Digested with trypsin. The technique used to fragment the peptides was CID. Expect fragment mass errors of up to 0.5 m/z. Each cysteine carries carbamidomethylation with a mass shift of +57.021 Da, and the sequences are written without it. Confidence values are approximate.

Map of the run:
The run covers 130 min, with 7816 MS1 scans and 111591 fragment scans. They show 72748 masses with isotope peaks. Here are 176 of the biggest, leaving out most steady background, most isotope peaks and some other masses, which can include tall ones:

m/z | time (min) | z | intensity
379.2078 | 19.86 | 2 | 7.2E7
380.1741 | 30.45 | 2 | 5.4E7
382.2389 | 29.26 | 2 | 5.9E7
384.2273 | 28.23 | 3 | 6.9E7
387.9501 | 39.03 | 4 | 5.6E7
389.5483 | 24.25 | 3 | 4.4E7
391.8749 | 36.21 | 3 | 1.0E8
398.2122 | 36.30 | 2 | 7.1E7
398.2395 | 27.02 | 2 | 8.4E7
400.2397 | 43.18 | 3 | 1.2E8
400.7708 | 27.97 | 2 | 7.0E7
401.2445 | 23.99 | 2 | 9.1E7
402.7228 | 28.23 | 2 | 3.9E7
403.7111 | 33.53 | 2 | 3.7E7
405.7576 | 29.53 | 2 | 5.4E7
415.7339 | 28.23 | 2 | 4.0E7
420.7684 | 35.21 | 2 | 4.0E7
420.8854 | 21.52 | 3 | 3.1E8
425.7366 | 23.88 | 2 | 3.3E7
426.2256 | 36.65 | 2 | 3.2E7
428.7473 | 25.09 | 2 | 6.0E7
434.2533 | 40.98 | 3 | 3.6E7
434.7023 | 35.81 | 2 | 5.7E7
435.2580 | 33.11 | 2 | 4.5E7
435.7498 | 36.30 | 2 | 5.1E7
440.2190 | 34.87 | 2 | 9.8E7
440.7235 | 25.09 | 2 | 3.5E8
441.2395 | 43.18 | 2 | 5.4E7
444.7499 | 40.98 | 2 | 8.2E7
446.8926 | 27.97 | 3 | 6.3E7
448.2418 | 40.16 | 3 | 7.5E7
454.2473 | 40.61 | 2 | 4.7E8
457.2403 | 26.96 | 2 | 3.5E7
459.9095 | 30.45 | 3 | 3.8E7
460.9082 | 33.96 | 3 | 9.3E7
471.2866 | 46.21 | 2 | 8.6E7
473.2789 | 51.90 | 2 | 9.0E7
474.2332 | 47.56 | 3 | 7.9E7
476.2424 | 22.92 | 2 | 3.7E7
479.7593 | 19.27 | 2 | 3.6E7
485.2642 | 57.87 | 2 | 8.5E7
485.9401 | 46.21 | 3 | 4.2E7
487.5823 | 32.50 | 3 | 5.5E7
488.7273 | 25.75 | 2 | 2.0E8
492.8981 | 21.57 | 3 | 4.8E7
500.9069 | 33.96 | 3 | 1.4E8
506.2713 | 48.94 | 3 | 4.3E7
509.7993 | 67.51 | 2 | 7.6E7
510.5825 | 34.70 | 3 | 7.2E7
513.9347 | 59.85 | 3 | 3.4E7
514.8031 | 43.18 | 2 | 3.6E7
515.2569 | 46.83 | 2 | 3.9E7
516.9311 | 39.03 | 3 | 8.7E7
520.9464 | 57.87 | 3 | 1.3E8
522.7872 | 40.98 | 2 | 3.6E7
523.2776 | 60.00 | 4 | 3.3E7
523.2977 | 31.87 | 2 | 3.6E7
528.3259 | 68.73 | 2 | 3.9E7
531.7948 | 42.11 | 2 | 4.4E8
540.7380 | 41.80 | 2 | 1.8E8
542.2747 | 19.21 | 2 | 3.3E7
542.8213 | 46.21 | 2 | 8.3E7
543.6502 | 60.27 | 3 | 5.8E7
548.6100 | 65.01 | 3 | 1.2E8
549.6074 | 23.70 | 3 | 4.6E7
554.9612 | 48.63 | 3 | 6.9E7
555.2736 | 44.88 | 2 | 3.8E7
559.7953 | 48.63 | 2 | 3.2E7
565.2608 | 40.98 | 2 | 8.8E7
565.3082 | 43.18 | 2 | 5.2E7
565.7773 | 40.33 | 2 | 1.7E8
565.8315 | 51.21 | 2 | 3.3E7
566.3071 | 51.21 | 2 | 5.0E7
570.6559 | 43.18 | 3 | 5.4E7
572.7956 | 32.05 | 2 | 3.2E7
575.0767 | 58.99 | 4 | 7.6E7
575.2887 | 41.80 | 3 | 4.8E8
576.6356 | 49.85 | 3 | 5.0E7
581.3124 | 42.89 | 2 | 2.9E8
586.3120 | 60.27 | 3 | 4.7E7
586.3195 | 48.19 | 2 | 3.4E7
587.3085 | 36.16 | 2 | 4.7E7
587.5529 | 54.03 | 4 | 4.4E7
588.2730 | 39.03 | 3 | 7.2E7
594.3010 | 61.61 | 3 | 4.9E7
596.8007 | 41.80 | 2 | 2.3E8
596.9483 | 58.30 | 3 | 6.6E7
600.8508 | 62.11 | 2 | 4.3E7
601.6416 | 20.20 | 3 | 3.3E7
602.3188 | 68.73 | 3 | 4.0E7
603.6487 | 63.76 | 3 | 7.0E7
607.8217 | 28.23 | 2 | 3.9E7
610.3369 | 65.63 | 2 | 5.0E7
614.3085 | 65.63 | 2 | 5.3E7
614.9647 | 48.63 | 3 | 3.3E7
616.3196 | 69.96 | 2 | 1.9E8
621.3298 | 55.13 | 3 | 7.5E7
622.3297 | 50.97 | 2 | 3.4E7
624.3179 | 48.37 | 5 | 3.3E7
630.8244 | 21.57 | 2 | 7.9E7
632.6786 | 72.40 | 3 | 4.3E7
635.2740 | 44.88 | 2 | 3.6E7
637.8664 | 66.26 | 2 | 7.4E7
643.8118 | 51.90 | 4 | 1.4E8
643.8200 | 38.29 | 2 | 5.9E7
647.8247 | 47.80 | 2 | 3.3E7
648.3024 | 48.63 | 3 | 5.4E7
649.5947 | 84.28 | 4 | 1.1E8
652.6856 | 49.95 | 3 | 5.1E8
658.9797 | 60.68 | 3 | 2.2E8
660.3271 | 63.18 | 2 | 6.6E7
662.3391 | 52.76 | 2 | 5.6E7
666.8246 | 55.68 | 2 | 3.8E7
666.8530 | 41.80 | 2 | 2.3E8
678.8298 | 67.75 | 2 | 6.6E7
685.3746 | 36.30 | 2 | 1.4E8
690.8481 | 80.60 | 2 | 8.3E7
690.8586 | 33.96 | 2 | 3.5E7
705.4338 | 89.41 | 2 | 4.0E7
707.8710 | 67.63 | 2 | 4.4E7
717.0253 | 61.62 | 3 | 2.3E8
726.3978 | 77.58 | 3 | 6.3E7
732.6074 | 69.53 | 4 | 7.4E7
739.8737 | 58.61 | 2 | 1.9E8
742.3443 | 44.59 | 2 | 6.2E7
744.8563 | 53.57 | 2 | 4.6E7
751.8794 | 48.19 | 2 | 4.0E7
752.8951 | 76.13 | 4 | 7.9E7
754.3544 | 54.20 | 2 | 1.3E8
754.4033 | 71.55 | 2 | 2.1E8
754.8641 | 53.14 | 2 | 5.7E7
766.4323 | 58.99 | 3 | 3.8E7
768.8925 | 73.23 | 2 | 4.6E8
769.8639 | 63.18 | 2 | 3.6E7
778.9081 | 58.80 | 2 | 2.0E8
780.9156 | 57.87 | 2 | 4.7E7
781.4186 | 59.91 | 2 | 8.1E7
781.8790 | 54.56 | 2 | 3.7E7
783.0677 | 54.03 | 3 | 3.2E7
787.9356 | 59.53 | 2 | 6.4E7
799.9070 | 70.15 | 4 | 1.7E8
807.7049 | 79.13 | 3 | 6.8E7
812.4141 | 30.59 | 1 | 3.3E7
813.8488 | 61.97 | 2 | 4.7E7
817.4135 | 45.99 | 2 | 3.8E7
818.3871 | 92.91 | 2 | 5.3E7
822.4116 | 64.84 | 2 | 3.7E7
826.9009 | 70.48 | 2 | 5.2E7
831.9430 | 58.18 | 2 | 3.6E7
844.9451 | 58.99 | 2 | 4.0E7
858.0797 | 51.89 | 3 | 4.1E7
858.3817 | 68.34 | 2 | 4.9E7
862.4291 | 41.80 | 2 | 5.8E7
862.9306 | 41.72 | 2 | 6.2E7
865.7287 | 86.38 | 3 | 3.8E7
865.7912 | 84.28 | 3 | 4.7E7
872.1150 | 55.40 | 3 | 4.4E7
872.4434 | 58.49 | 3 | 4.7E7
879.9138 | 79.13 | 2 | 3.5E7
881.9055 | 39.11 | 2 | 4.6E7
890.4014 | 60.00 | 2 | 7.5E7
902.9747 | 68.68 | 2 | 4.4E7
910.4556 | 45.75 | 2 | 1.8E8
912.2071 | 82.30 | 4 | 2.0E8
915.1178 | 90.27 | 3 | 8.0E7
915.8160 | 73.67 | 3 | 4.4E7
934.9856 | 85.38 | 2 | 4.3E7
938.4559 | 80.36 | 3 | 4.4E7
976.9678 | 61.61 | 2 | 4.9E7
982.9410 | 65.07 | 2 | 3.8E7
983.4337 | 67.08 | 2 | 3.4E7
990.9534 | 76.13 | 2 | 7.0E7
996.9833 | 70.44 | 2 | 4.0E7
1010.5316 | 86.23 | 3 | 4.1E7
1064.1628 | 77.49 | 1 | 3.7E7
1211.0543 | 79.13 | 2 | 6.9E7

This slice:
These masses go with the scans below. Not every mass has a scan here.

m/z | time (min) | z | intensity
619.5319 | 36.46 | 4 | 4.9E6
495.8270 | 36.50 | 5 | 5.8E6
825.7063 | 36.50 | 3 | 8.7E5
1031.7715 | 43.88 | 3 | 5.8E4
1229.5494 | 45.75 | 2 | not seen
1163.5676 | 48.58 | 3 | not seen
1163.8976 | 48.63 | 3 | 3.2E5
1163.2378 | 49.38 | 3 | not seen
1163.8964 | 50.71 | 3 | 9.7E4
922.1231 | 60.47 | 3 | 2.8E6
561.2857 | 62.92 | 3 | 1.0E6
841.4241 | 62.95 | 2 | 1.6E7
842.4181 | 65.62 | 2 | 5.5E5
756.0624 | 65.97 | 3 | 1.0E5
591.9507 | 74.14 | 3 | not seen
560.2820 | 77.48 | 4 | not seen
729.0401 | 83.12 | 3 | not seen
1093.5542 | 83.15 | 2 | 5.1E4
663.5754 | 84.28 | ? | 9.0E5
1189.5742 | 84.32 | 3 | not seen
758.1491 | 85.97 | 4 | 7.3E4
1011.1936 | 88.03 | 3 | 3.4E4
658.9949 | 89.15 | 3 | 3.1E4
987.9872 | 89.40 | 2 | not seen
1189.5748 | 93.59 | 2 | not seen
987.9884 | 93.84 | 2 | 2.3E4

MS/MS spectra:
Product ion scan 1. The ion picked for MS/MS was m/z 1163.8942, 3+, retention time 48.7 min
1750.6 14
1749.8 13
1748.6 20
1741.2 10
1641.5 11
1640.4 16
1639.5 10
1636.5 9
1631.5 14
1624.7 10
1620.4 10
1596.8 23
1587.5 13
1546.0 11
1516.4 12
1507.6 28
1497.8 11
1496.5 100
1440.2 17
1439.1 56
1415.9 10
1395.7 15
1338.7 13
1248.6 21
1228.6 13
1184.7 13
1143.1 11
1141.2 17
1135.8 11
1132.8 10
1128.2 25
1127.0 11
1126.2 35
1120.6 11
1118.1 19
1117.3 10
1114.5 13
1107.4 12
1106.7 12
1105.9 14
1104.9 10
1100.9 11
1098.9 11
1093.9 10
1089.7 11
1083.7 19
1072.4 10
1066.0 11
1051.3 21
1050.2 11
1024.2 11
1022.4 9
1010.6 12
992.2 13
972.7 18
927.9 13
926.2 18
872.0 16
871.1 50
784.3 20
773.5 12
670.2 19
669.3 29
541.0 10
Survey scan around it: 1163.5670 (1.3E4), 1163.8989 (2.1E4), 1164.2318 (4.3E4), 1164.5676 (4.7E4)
Peak labels: y(6) 669.3, y(7) +N(deam) 784.3, y(12) 1228.6, y(17)++ 871.1, y(25)++ 1338.7, y(26)++ +N 1395.7, y(27)++ +S 1439.1, y(28)++ +D 1496.5, y(30)++ +TV 1596.8, y(31)++ +S 1640.4, y(32)+++ +P 1126.2, b(14) 1507.6, b(20)++ 1066.0, y(19)++ or y(28)-H2O+++ 992.2
Match: IPSTVDSNYQ(deam)QSSVNQPVNAMSSQAAN(deam)ARPTPK
Probability: 40%
Other contenders: IPSTVDSNYQQ(deam)SSVNQPVNAMSSQAAN(deam)ARPTPK, 20%; IPSTVDSN(deam)YQQSSVNQPVNAMSSQAAN(deam)ARPTPK, 20%; another sequence or form, 20%

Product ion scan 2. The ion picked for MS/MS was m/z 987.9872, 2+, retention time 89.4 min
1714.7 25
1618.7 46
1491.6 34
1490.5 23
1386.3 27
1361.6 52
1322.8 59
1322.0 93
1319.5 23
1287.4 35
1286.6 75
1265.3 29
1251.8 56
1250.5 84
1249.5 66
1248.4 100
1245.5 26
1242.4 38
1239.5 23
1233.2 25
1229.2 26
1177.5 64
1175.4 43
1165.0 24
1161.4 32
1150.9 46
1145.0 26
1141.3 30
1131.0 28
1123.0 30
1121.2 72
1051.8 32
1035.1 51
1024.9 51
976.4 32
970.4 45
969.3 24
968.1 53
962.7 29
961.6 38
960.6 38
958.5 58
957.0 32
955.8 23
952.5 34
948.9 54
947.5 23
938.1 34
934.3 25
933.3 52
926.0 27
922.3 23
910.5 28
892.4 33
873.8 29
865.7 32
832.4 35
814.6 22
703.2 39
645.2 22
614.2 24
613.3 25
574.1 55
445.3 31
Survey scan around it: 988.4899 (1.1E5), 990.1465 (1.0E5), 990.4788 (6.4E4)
Peak labels: y(6) 574.1, y(7) +Q(deam) 703.2, y(8) +E 832.4, y(9) +T 933.3, y(11) +DL 1161.4, y(12) +S 1248.4, y(13) +I 1361.6, y(14) +E 1490.5, y(15) +Q 1618.7, y(16)++ +Q 873.8, b(5) 613.3, y(9) M+1 934.3, y(12) M+1 1249.5
Match: NLQQEISDLTEQ(deam)IAEGGK at M+1
Probability: 90%

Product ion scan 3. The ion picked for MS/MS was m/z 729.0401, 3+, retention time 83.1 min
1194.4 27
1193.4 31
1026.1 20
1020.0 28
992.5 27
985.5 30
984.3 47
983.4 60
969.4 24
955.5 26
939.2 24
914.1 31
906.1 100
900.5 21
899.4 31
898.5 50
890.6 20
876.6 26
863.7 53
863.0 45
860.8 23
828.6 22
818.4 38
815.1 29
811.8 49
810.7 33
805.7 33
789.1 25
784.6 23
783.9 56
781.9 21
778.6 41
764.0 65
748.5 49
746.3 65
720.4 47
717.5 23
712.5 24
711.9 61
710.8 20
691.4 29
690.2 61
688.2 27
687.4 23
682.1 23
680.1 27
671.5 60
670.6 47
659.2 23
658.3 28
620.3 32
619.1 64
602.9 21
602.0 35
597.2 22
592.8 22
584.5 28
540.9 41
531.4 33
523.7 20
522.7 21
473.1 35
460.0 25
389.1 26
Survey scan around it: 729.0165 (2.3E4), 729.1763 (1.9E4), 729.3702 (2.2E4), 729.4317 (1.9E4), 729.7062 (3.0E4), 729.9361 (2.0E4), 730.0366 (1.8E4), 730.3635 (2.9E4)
Peak labels: y(3) +LEK 389.1, y(4) +A 460.0, y(5) +A 531.4, y(7) +SQ 746.3, y(9) +FV 992.5, y(11)++ +PI 602.0, b(8) 983.4, b(9)++ +P 540.9, b(10) +I 1193.4, b(10)++ 597.2, b(11)++ +F 670.6, b(12)++ +V 720.4, b(13)++ +S 764.0, b(15)++ +QA 863.7, b(18)++ +ALE 1020.0, b(17)++ or a(8) 955.5, b(8) M+1 984.3, b(10) M+1 1194.4
Match: LGVENCYFPIFVSQAALEK
Probability: 90%

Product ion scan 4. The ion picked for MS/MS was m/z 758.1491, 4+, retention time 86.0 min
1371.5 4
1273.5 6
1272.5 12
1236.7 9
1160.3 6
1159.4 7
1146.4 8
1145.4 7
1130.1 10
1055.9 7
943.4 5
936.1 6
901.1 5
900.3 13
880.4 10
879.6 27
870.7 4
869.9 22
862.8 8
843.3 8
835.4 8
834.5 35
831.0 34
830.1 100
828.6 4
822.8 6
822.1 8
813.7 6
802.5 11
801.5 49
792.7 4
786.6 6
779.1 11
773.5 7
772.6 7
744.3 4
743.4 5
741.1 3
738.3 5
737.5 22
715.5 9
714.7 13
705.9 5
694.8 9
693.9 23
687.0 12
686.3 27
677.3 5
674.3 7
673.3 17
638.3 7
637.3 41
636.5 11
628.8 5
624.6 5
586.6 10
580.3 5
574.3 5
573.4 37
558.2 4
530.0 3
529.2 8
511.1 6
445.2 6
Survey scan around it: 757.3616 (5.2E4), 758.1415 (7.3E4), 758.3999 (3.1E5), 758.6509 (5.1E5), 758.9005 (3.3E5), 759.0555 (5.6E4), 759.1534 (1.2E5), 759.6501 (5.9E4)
Peak labels: y(4) 445.2, y(6) +DI 673.3, y(7) +V 772.6, y(10)++ +PEF 573.4, y(11)++ +K 637.3, y(12)++ +L 693.9, y(13)++ +S 737.5, y(15)++ +GA 801.5, y(16)++ +G 830.1, y(17)++ +V 879.6, y(18)++ +L 936.1, y(24)+++ 834.5, b(5) 529.2, b(11) 1159.4, b(12) +L 1272.5, b(13) +V 1371.5, b(14)++ +G 714.7, b(15)++ +G 743.4, b(16)++ +A 779.1, b(24)++ 1236.7, b(14)-H2O++ 705.9, b(18)-H2O++ 869.9, b(5) M+1 530.0, y(6) M+1 674.3, b(11) M+1 1160.3, b(12) M+1 1273.5
Match: ELASQPDVDGFLVGGASLKPEFVDIINAK
Probability: 99%

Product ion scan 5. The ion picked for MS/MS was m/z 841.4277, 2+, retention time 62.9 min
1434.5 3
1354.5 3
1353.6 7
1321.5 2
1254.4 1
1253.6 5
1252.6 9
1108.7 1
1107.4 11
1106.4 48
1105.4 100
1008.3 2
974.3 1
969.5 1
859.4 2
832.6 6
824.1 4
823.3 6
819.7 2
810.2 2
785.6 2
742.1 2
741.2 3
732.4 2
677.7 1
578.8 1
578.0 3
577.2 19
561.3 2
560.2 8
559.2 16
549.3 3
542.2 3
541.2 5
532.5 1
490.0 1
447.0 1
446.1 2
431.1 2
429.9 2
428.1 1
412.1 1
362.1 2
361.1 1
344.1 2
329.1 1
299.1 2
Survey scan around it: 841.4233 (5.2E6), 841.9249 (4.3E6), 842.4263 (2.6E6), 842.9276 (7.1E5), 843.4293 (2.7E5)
Peak labels: y(5) 561.3, y(7) +DF 823.3, y(10) +PNA 1105.4, y(11) +F 1252.6, y(12) +T 1353.6, y(13)++ +Q 741.2, b(3) +LSQ 329.1, b(5) +TF 577.2, b(8) +PNA 859.4, b(12) 1321.5, b(13) +I 1434.5, b(5)-H2O 559.2, a(5) 549.3, b(5) M+1 578.0, y(7) M+1 824.1, y(10) M+1 1106.4, y(11) M+1 1253.6, y(12) M+1 1354.5
Match: LSQTFPNADFAEITK
Probability: 99%

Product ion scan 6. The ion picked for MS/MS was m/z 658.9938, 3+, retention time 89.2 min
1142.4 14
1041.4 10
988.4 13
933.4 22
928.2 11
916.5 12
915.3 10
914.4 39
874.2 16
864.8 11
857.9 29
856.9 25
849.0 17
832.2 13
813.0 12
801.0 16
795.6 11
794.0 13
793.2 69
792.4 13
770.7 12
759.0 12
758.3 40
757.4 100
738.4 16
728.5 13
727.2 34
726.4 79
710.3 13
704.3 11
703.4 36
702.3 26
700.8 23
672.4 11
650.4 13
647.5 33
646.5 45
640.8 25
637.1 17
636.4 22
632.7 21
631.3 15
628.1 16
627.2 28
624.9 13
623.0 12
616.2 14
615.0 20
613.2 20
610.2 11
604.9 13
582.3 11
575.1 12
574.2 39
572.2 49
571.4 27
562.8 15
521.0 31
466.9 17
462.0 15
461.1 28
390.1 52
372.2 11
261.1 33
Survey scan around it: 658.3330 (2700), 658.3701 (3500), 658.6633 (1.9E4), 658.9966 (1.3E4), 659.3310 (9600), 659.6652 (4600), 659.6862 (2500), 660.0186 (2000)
Peak labels: y(3) +GGK 261.1, y(4) +E 390.1, y(5) +A 461.1, y(6) +I 574.2, y(7) +Q(deam) 703.4, y(8) +E 832.2, y(9) +T 933.4, y(12)++ +SDL 624.9, y(16)++ 874.2, b(5) 613.2, b(6) +I 726.4, b(8) +SD 928.2, b(9) +L 1041.4, b(9)++ 521.0, b(10) +T 1142.4, b(11)++ +E 636.4, b(12)++ +Q(deam) 700.8, b(13)++ +I 757.4, b(14)++ +A 793.2, b(17)++ +EGG 914.4, y(4)-H2O 372.2, b(10)++ or y(11)-H2O++ 572.2, y(6) M+1 575.1, y(7) M+1 704.3, b(6) M+1 727.2
Match: NLQQEISDLTEQ(deam)IAEGGK at M+1
Probability: 90%

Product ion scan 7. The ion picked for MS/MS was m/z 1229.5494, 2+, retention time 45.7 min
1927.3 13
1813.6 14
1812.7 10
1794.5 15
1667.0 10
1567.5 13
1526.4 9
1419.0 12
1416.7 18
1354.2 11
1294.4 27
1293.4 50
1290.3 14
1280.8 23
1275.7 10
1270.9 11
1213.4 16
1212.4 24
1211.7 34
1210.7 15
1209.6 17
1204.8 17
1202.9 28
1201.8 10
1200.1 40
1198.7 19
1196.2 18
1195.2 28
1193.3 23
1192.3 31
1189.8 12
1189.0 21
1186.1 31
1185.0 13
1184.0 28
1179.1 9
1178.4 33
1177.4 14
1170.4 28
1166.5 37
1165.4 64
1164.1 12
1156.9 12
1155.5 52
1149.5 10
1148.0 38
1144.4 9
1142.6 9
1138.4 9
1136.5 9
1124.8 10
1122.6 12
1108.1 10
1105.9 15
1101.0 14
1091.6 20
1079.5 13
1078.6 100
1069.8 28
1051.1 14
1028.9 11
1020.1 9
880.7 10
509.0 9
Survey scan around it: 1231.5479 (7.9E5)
Peak labels: y(11) 1165.4, y(17) 1812.7, b(4) 509.0, b(10) 1178.4, b(11) +D 1293.4, b(19)++ 1078.6, y(11) M+1 1166.5, b(11) M+1 1294.4, y(17) M+1 1813.6
Match: (pyro)-QFHLHWGSSDDHGSEHTVDGVK
Probability: 90%

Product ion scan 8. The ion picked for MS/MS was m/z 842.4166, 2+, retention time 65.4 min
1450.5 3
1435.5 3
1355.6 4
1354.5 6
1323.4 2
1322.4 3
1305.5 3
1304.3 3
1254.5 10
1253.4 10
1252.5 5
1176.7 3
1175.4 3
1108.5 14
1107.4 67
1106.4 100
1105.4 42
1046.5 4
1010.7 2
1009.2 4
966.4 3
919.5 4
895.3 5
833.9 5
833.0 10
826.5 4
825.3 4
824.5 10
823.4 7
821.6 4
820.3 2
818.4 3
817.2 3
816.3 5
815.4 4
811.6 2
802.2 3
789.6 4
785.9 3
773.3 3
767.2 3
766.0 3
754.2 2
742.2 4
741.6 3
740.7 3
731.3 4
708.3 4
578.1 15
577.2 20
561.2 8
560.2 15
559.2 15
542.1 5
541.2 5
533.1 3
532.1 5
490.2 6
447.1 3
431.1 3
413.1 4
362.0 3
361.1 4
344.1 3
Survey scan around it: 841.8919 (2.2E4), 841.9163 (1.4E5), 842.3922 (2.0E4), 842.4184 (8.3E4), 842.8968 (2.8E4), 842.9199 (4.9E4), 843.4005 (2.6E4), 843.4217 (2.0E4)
Peak labels: y(3) +ITK 361.1, y(4) +E 490.2, y(5) +A 561.2, y(6) +F 708.3, y(7) +D 823.4, y(10) +PN(deam)A 1106.4, y(11) +F 1253.4, y(12) +T 1354.5, b(5) 577.2, b(12) 1322.4, b(13) +I 1435.5, y(3)-NH3 344.1, b(4)-NH3 413.1, b(5)-H2O 559.2, b(10)-NH3 1105.4, b(11)-H2O 1175.4, b(12)-NH3 1305.5, precursor-H2O++ 833.0, y(10) M+1 1107.4, b(12) M+1 1323.4, y(12) M+1 1355.6
Match: LSQTFPN(deam)ADFAEITK at M+1
Probability: 85%
Other contenders: another sequence or form, 15%

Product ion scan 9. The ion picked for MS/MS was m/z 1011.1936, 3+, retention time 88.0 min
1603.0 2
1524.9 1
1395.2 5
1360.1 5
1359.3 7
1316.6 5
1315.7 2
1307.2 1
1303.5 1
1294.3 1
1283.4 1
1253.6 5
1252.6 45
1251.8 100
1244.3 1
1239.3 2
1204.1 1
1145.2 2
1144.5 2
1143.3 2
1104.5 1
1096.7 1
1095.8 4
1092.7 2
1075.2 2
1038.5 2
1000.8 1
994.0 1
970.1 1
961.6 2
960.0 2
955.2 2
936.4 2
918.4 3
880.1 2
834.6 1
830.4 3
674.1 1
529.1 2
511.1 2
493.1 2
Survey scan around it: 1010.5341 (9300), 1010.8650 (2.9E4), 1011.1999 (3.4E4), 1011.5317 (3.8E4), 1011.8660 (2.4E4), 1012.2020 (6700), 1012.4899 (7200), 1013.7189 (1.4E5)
Peak labels: y(16)++ 830.4, y(24)++ 1251.8, y(26)++ +SQ 1359.3, y(27)++ +A 1395.2, b(5)-H2O 511.1
Match: ELASQPDVDGFLVGGASLKPEFVDIIN(deam)AK at M+1
Probability: 90%

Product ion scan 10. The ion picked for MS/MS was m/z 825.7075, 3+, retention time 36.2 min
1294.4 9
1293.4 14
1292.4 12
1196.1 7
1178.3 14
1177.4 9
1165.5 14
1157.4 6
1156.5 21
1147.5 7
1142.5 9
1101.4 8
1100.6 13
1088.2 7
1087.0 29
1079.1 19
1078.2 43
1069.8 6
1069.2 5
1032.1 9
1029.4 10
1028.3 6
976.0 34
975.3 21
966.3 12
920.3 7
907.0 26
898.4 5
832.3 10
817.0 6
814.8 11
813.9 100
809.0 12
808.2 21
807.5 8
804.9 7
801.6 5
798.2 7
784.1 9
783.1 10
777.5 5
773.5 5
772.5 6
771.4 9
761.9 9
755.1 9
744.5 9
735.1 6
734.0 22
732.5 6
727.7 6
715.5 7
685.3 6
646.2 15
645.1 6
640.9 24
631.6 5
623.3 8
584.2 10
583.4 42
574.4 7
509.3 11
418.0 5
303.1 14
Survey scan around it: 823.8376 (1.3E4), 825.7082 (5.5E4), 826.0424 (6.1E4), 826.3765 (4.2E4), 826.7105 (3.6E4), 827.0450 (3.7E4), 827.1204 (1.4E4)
Peak labels: y(3) +GVK 303.1, y(4) +D 418.0, y(10) 1028.3, y(11)++ +H 583.4, y(12)++ +D 640.9, y(16)++ 813.9, y(17)++ +W 907.0, y(19)++ +LH 1032.1, y(20)++ +H 1100.6, b(18)++ 1029.4, b(19)++ +D 1087.0, y(11)-H2O 1147.5, y(16)-H2O++ 804.9, b(4)-NH3 509.3, b(6)-NH3 832.3, b(10)-H2O 1177.4, b(12)-H2O++ 715.5, b(19)-H2O++ 1078.2, y(18)++ or b(8)-H2O 975.3
Match: QFHLHWGSSDDHGSEHTVDGVK
Probability: 99%

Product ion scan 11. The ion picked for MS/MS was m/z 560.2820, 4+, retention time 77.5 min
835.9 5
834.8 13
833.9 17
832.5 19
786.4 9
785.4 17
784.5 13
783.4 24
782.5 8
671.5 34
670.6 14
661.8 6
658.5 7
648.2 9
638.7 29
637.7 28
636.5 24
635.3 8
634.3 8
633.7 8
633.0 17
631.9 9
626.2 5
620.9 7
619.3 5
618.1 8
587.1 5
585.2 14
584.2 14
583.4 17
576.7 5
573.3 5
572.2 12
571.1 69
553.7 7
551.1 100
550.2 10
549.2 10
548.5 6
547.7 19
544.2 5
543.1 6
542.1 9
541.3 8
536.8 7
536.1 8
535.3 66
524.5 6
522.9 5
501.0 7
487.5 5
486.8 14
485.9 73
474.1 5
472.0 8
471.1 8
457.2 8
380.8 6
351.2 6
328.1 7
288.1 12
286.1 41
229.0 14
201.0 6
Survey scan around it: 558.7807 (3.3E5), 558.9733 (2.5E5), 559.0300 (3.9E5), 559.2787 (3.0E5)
Peak labels: y(12)++ 535.3, b(14)++ 633.7, b(19)++ 833.9, b(13)++ or y(13)++ 585.2
Match: EERGEAAAAGAGVPAEAAGRGAGGR
Probability: 85%
Other contenders: another sequence or form, 15%

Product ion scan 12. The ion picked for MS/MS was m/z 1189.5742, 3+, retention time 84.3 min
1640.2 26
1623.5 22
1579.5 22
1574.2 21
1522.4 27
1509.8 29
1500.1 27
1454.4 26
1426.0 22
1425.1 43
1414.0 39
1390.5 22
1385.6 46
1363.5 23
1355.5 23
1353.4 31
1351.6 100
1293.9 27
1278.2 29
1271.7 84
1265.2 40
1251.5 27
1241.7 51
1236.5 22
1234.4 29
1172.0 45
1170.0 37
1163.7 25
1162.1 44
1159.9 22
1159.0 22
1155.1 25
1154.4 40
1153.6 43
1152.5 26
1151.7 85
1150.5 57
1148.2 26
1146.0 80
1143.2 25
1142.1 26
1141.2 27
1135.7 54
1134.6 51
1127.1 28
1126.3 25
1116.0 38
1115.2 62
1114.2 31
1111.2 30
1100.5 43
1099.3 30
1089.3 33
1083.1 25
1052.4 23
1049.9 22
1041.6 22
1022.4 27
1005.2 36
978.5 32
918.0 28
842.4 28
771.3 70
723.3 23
Peak labels: y(7) 771.3, y(8) +A 842.4, y(9) +Y 1005.2, y(13) 1351.6, y(21)++ 1151.7, b(11) 1265.2, b(18)++ 1052.4, b(20)++ +IT 1159.0, b(24)++ 1363.5, b(19)-H2O++ 1099.3
Match: M(ox)FILDKVEGDTCSLNEFSITGSTYAPIGEVQ(deam)K
Probability: 60%
Other contenders: another sequence or form, 40%

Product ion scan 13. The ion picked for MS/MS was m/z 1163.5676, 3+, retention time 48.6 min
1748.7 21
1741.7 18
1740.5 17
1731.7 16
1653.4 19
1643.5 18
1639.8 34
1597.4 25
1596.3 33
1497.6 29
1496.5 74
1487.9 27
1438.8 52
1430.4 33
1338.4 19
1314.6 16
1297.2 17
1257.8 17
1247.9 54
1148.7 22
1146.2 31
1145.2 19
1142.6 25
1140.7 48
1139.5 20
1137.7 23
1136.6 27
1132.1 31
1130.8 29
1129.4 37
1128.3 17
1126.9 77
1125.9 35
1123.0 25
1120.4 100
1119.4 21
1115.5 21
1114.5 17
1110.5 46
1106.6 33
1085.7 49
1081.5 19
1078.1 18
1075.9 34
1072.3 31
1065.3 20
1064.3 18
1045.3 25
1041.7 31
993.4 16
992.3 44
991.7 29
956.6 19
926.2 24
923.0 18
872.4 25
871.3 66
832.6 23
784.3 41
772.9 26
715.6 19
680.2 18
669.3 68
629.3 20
Peak labels: y(6) 669.3, y(7) +N(deam) 784.3, y(13)++ 680.2, y(14) +A 1430.4, y(15)++ +N 772.9, y(17)++ +PV 871.3, y(19)++ +NQ 992.3, y(20)++ +V 1041.7, y(22)++ +SS 1128.3, y(25)++ +YQQ 1338.4, y(27)++ +SN 1438.8, y(28)++ +D 1496.5, y(30)++ +TV 1596.3, y(31)++ +S 1639.8, y(32)+++ +P 1125.9, b(16) 1748.7, b(20)++ 1065.3, b(21)++ +M 1130.8
Match: IPSTVDSNYQQSSVNQPVNAMSSQAAN(deam)ARPTPK
Probability: 80%
Other contenders: another sequence or form, 20%

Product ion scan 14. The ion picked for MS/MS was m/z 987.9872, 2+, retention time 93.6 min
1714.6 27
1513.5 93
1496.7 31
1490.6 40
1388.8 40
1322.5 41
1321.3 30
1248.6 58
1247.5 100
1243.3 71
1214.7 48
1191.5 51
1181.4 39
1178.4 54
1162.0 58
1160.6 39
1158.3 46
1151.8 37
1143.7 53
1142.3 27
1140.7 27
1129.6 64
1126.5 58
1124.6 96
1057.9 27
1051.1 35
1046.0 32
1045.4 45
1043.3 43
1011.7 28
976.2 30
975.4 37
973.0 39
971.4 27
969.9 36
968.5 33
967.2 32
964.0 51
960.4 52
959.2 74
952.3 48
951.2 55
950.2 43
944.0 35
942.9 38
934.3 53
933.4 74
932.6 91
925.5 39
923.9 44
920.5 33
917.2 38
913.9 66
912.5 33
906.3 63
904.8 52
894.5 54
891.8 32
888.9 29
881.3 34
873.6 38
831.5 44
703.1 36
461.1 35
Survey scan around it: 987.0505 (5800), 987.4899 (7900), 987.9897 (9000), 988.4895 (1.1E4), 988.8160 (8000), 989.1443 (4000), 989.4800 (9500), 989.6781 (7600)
Peak labels: y(5) 461.1, y(8) +EQI 831.5, y(9) +T 932.6, y(10) +L 1045.4, y(11) +D 1160.6, y(12) +S 1247.5, y(16)++ 873.6, b(10) 1143.7, y(12) M+1 1248.6
Match: N(deam)LQQEISDLTEQIAEGGK at M+1
Probability: 65%
Other contenders: NLQQEISDLTEQ(deam)IAEGGK at M+1, 10%; another sequence or form, 25%

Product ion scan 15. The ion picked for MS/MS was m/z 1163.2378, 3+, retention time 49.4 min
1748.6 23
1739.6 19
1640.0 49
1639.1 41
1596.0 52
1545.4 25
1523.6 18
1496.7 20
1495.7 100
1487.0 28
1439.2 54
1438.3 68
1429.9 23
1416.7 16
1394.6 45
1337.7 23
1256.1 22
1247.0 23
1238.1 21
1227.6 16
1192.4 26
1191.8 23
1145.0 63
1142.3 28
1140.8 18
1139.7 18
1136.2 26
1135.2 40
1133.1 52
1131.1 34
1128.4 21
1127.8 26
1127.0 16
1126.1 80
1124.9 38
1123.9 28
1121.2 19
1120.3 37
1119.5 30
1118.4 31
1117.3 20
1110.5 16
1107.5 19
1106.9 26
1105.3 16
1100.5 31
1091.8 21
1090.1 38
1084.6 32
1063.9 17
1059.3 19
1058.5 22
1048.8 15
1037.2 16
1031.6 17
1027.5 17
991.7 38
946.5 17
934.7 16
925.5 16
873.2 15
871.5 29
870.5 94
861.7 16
Peak labels: y(9) 925.5, y(12) +SSQ 1227.6, y(14) +AM 1429.9, y(17)++ +PVN 870.5, y(18)++ +Q 934.7, y(19)++ +N 991.7, y(21)++ +SV 1084.6, y(22)++ +S 1128.4, y(23)++ +Q 1192.4, y(24)++ +Q 1256.1, y(25)++ +Y 1337.7, y(26)++ +N 1394.6, y(27)++ +S 1438.3, y(28)++ +D 1495.7, y(29)++ +V 1545.4, y(30)++ +T 1596.0, y(31)++ +S 1639.1, b(21)++ 1131.1
Match: IPSTVDSNYQQSSVNQPVNAMSSQAANARPTPK
Probability: 99%

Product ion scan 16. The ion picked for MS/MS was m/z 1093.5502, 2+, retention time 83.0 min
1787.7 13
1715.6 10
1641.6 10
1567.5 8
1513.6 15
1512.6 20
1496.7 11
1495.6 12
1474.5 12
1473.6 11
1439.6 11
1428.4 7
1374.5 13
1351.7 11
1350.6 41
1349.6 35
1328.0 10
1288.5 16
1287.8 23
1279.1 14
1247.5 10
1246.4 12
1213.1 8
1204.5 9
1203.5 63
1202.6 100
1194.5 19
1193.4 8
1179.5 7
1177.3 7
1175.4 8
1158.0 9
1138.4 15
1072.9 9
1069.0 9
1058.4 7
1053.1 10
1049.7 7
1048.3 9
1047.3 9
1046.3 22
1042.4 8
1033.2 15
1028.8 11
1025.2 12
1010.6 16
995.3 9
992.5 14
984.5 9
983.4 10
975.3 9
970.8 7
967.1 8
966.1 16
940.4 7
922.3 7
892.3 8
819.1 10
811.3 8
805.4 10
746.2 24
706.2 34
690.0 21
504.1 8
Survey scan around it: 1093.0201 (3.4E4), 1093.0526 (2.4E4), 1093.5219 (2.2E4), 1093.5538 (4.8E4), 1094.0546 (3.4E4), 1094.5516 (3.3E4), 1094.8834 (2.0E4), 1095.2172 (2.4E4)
Peak labels: y(7) 746.2, y(9) +FV 992.5, y(11) +PI 1202.6, y(12) +F 1349.6, y(13) +Y 1512.6, b(8) 983.4, b(10) +PI 1193.4, b(12) +FV 1439.6, b(7)-NH3 819.1, b(8)-NH3 966.1, b(10)-H2O 1175.4, b(8)-NH3 M+1 967.1, y(11) M+1 1203.5, y(13) M+1 1513.6
Match: LGVENCYFPIFVSQAALEK at M+1
Probability: 45%
Other contenders: LGVEN(deam)CYFPIFVSQAALEK, 30%; another sequence or form, 25%

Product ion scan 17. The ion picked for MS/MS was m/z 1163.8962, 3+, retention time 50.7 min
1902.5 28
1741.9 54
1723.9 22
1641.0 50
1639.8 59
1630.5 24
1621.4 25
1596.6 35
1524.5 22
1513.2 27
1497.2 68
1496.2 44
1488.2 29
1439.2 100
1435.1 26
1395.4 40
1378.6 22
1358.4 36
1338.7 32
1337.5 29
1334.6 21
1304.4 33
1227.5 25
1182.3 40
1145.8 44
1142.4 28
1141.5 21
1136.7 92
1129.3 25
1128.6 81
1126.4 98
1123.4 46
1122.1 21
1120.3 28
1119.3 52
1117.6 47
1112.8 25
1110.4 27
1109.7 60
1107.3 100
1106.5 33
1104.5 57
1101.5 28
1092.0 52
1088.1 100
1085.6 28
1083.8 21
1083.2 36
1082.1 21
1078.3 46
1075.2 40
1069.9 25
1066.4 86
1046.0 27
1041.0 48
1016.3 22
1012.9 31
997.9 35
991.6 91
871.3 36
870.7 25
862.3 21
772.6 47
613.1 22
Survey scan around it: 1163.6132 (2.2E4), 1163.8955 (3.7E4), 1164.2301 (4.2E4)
Peak labels: y(12) 1227.5, y(13) +M 1358.4, y(15)++ +NA 772.6, y(17)++ +PV 870.7, y(22)++ 1128.6, y(26)++ 1395.4, y(27)++ +S 1439.2, y(28)++ +D 1496.2, y(28)+++ 997.9, y(30)++ +TV 1596.6, y(31)++ +S 1639.8, b(20)++ 1066.4, b(29)++ 1524.5
Match: IPSTVDSNYQQSSVN(deam)QPVNAMSSQAANARPTPK at M+1
Probability: 45%
Other contenders: IPSTVDSNYQQSSVNQ(deam)PVNAMSSQAANARPTPK at M+1, 10%; IPSTVDSNYQ(deam)QSSVNQPVN(deam)AMSSQAANARPTPK, 5%; another sequence or form, 40%

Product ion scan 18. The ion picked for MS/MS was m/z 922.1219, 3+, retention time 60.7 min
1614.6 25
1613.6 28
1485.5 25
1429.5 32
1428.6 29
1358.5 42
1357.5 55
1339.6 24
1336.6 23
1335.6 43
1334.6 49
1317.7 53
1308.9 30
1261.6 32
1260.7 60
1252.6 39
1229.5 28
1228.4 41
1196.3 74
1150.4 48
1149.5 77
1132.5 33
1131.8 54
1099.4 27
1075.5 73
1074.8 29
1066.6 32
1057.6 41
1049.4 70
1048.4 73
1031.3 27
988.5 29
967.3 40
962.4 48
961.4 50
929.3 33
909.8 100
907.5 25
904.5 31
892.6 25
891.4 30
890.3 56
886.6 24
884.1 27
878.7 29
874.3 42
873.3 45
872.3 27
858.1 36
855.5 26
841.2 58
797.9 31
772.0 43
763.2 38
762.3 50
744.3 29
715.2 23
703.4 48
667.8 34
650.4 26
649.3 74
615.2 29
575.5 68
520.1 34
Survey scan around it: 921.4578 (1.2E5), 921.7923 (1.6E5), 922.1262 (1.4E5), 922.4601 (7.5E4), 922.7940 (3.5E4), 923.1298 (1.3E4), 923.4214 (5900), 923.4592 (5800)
Peak labels: y(17)++ 890.3, y(21)++ 1132.5, b(9) 1099.4, b(10) +E 1228.4, b(10)++ 615.2, b(11) +E 1357.5, b(12) +A 1428.6, b(12)++ 715.2, b(13) +G 1485.5, b(14)++ +G 772.0, b(15) +A 1613.6, b(16)++ +T 858.1, b(11)-H2O 1339.6, b(10) M+1 1229.5, b(11) M+1 1358.5, b(12) M+1 1429.5, b(15) M+1 1614.6
Match: ELEEISERLEEAGGATSAQVEM(ox)NKK
Probability: 90%

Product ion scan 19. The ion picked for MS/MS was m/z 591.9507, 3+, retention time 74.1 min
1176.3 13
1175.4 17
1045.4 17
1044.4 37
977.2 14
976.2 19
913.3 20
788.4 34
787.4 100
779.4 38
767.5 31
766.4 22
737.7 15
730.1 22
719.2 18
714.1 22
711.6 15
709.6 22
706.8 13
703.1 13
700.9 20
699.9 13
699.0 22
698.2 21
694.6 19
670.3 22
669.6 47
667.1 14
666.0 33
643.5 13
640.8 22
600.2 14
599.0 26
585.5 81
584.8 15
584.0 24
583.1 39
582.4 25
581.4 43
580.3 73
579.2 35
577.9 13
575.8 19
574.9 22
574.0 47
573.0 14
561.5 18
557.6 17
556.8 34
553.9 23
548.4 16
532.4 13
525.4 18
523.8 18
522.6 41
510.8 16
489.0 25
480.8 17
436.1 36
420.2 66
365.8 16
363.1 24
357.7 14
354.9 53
Peak labels: y(3) +GMR 363.1, y(4) +G 420.2, y(5) +Y 583.1, y(6) +M(ox) 730.1, y(6)++ 365.8, y(8) +DM 976.2, y(8)++ 489.0, y(12)++ 709.6, y(13)++ +G 737.7, y(14)++ +V 787.4, b(9) 913.3, b(10) +M 1044.4, b(10)++ 522.6, y(8) M+1 977.2, b(10) M+1 1045.4
Match: TVVGQITVDMM(ox)YGGMR
Probability: 60%
Other contenders: TVVGQITVDMMYGGM(ox)R, 35%

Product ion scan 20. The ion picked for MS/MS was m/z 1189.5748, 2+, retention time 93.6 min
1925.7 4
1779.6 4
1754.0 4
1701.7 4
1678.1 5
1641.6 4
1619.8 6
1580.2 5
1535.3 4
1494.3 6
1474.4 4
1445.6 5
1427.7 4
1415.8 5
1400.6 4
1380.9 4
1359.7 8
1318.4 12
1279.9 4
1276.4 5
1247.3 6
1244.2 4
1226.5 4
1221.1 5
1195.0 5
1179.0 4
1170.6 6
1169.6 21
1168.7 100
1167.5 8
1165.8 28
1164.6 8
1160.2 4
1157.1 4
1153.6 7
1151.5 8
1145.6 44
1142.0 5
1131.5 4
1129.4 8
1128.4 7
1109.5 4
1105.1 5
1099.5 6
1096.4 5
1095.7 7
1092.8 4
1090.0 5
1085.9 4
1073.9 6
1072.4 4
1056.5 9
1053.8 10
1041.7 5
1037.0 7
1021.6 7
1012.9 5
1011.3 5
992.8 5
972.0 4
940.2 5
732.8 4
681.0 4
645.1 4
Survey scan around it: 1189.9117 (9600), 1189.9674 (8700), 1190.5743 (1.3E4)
Peak labels: b(10) 1053.8, b(13) +INF 1427.7
Match: AYSAVVFDSLINFVCHTCFK
Probability: 65%
Other contenders: PHFNQLFKSKGNYDEGFGHR, 15%; another sequence or form, 20%

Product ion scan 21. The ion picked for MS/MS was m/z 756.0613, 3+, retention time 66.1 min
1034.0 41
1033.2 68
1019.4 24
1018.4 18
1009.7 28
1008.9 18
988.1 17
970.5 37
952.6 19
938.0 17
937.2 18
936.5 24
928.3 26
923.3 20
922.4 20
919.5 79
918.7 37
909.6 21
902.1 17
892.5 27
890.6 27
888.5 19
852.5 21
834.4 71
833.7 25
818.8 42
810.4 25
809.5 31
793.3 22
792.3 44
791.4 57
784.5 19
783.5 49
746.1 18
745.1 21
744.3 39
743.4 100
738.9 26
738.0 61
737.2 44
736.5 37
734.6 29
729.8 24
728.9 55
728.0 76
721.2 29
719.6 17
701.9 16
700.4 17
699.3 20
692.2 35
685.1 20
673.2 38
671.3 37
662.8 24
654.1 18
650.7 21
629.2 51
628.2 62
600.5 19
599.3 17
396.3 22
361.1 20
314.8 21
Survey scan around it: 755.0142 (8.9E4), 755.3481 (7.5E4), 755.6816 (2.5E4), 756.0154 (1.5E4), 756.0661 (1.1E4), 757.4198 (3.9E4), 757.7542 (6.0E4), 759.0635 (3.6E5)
Peak labels: no ion series assigned
Match: unknown

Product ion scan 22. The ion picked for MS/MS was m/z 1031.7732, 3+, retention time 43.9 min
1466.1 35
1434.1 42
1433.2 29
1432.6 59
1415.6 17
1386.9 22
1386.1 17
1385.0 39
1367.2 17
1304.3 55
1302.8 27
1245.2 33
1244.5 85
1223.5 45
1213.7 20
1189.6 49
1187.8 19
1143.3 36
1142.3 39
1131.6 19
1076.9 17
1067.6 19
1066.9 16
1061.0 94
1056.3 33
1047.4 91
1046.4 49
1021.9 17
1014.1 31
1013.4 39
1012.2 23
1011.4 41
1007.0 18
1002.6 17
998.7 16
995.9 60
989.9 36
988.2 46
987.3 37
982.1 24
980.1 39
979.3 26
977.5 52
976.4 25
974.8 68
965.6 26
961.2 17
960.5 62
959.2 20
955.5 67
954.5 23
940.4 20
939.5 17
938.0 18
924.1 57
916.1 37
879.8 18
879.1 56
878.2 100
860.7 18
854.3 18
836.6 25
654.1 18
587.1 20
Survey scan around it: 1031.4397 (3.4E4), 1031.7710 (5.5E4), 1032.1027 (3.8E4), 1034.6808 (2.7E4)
Peak labels: no ion series assigned
Match: not identified

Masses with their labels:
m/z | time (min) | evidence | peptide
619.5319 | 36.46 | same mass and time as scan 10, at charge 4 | QFHLHWGSSDDHGSEHTVDGVK
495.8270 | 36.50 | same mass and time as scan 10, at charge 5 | QFHLHWGSSDDHGSEHTVDGVK
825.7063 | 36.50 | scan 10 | QFHLHWGSSDDHGSEHTVDGVK
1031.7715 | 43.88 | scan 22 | not assigned
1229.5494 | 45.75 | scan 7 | (pyro)-QFHLHWGSSDDHGSEHTVDGVK
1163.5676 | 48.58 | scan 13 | IPSTVDSNYQQSSVNQPVNAMSSQAAN(deam)ARPTPK (uncertain)
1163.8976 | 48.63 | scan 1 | IPSTVDSNYQ(deam)QSSVNQPVNAMSSQAAN(deam)ARPTPK (site uncertain)
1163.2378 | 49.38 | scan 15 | IPSTVDSNYQQSSVNQPVNAMSSQAANARPTPK
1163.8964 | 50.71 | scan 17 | IPSTVDSNYQQSSVN(deam)QPVNAMSSQAANARPTPK at M+1 (only a guess)
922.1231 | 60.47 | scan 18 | ELEEISERLEEAGGATSAQVEM(ox)NKK
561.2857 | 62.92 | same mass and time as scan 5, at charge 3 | LSQTFPNADFAEITK
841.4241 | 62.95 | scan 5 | LSQTFPNADFAEITK
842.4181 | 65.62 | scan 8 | LSQTFPN(deam)ADFAEITK at M+1
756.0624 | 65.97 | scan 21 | not assigned
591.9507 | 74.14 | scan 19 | TVVGQITVDMM(ox)YGGMR (site uncertain)
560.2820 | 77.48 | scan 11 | EERGEAAAAGAGVPAEAAGRGAGGR
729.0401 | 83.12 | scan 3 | LGVENCYFPIFVSQAALEK
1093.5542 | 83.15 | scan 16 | LGVENCYFPIFVSQAALEK at M+1 (only a guess)
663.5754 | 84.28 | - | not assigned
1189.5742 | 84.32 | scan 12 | M(ox)FILDKVEGDTCSLNEFSITGSTYAPIGEVQ(deam)K (uncertain)
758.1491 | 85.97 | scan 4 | ELASQPDVDGFLVGGASLKPEFVDIINAK
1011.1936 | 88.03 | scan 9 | ELASQPDVDGFLVGGASLKPEFVDIIN(deam)AK at M+1
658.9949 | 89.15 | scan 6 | NLQQEISDLTEQ(deam)IAEGGK at M+1
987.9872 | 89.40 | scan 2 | NLQQEISDLTEQ(deam)IAEGGK at M+1
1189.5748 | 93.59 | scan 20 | AYSAVVFDSLINFVCHTCFK (uncertain)
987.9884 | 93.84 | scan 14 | N(deam)LQQEISDLTEQIAEGGK at M+1 (uncertain)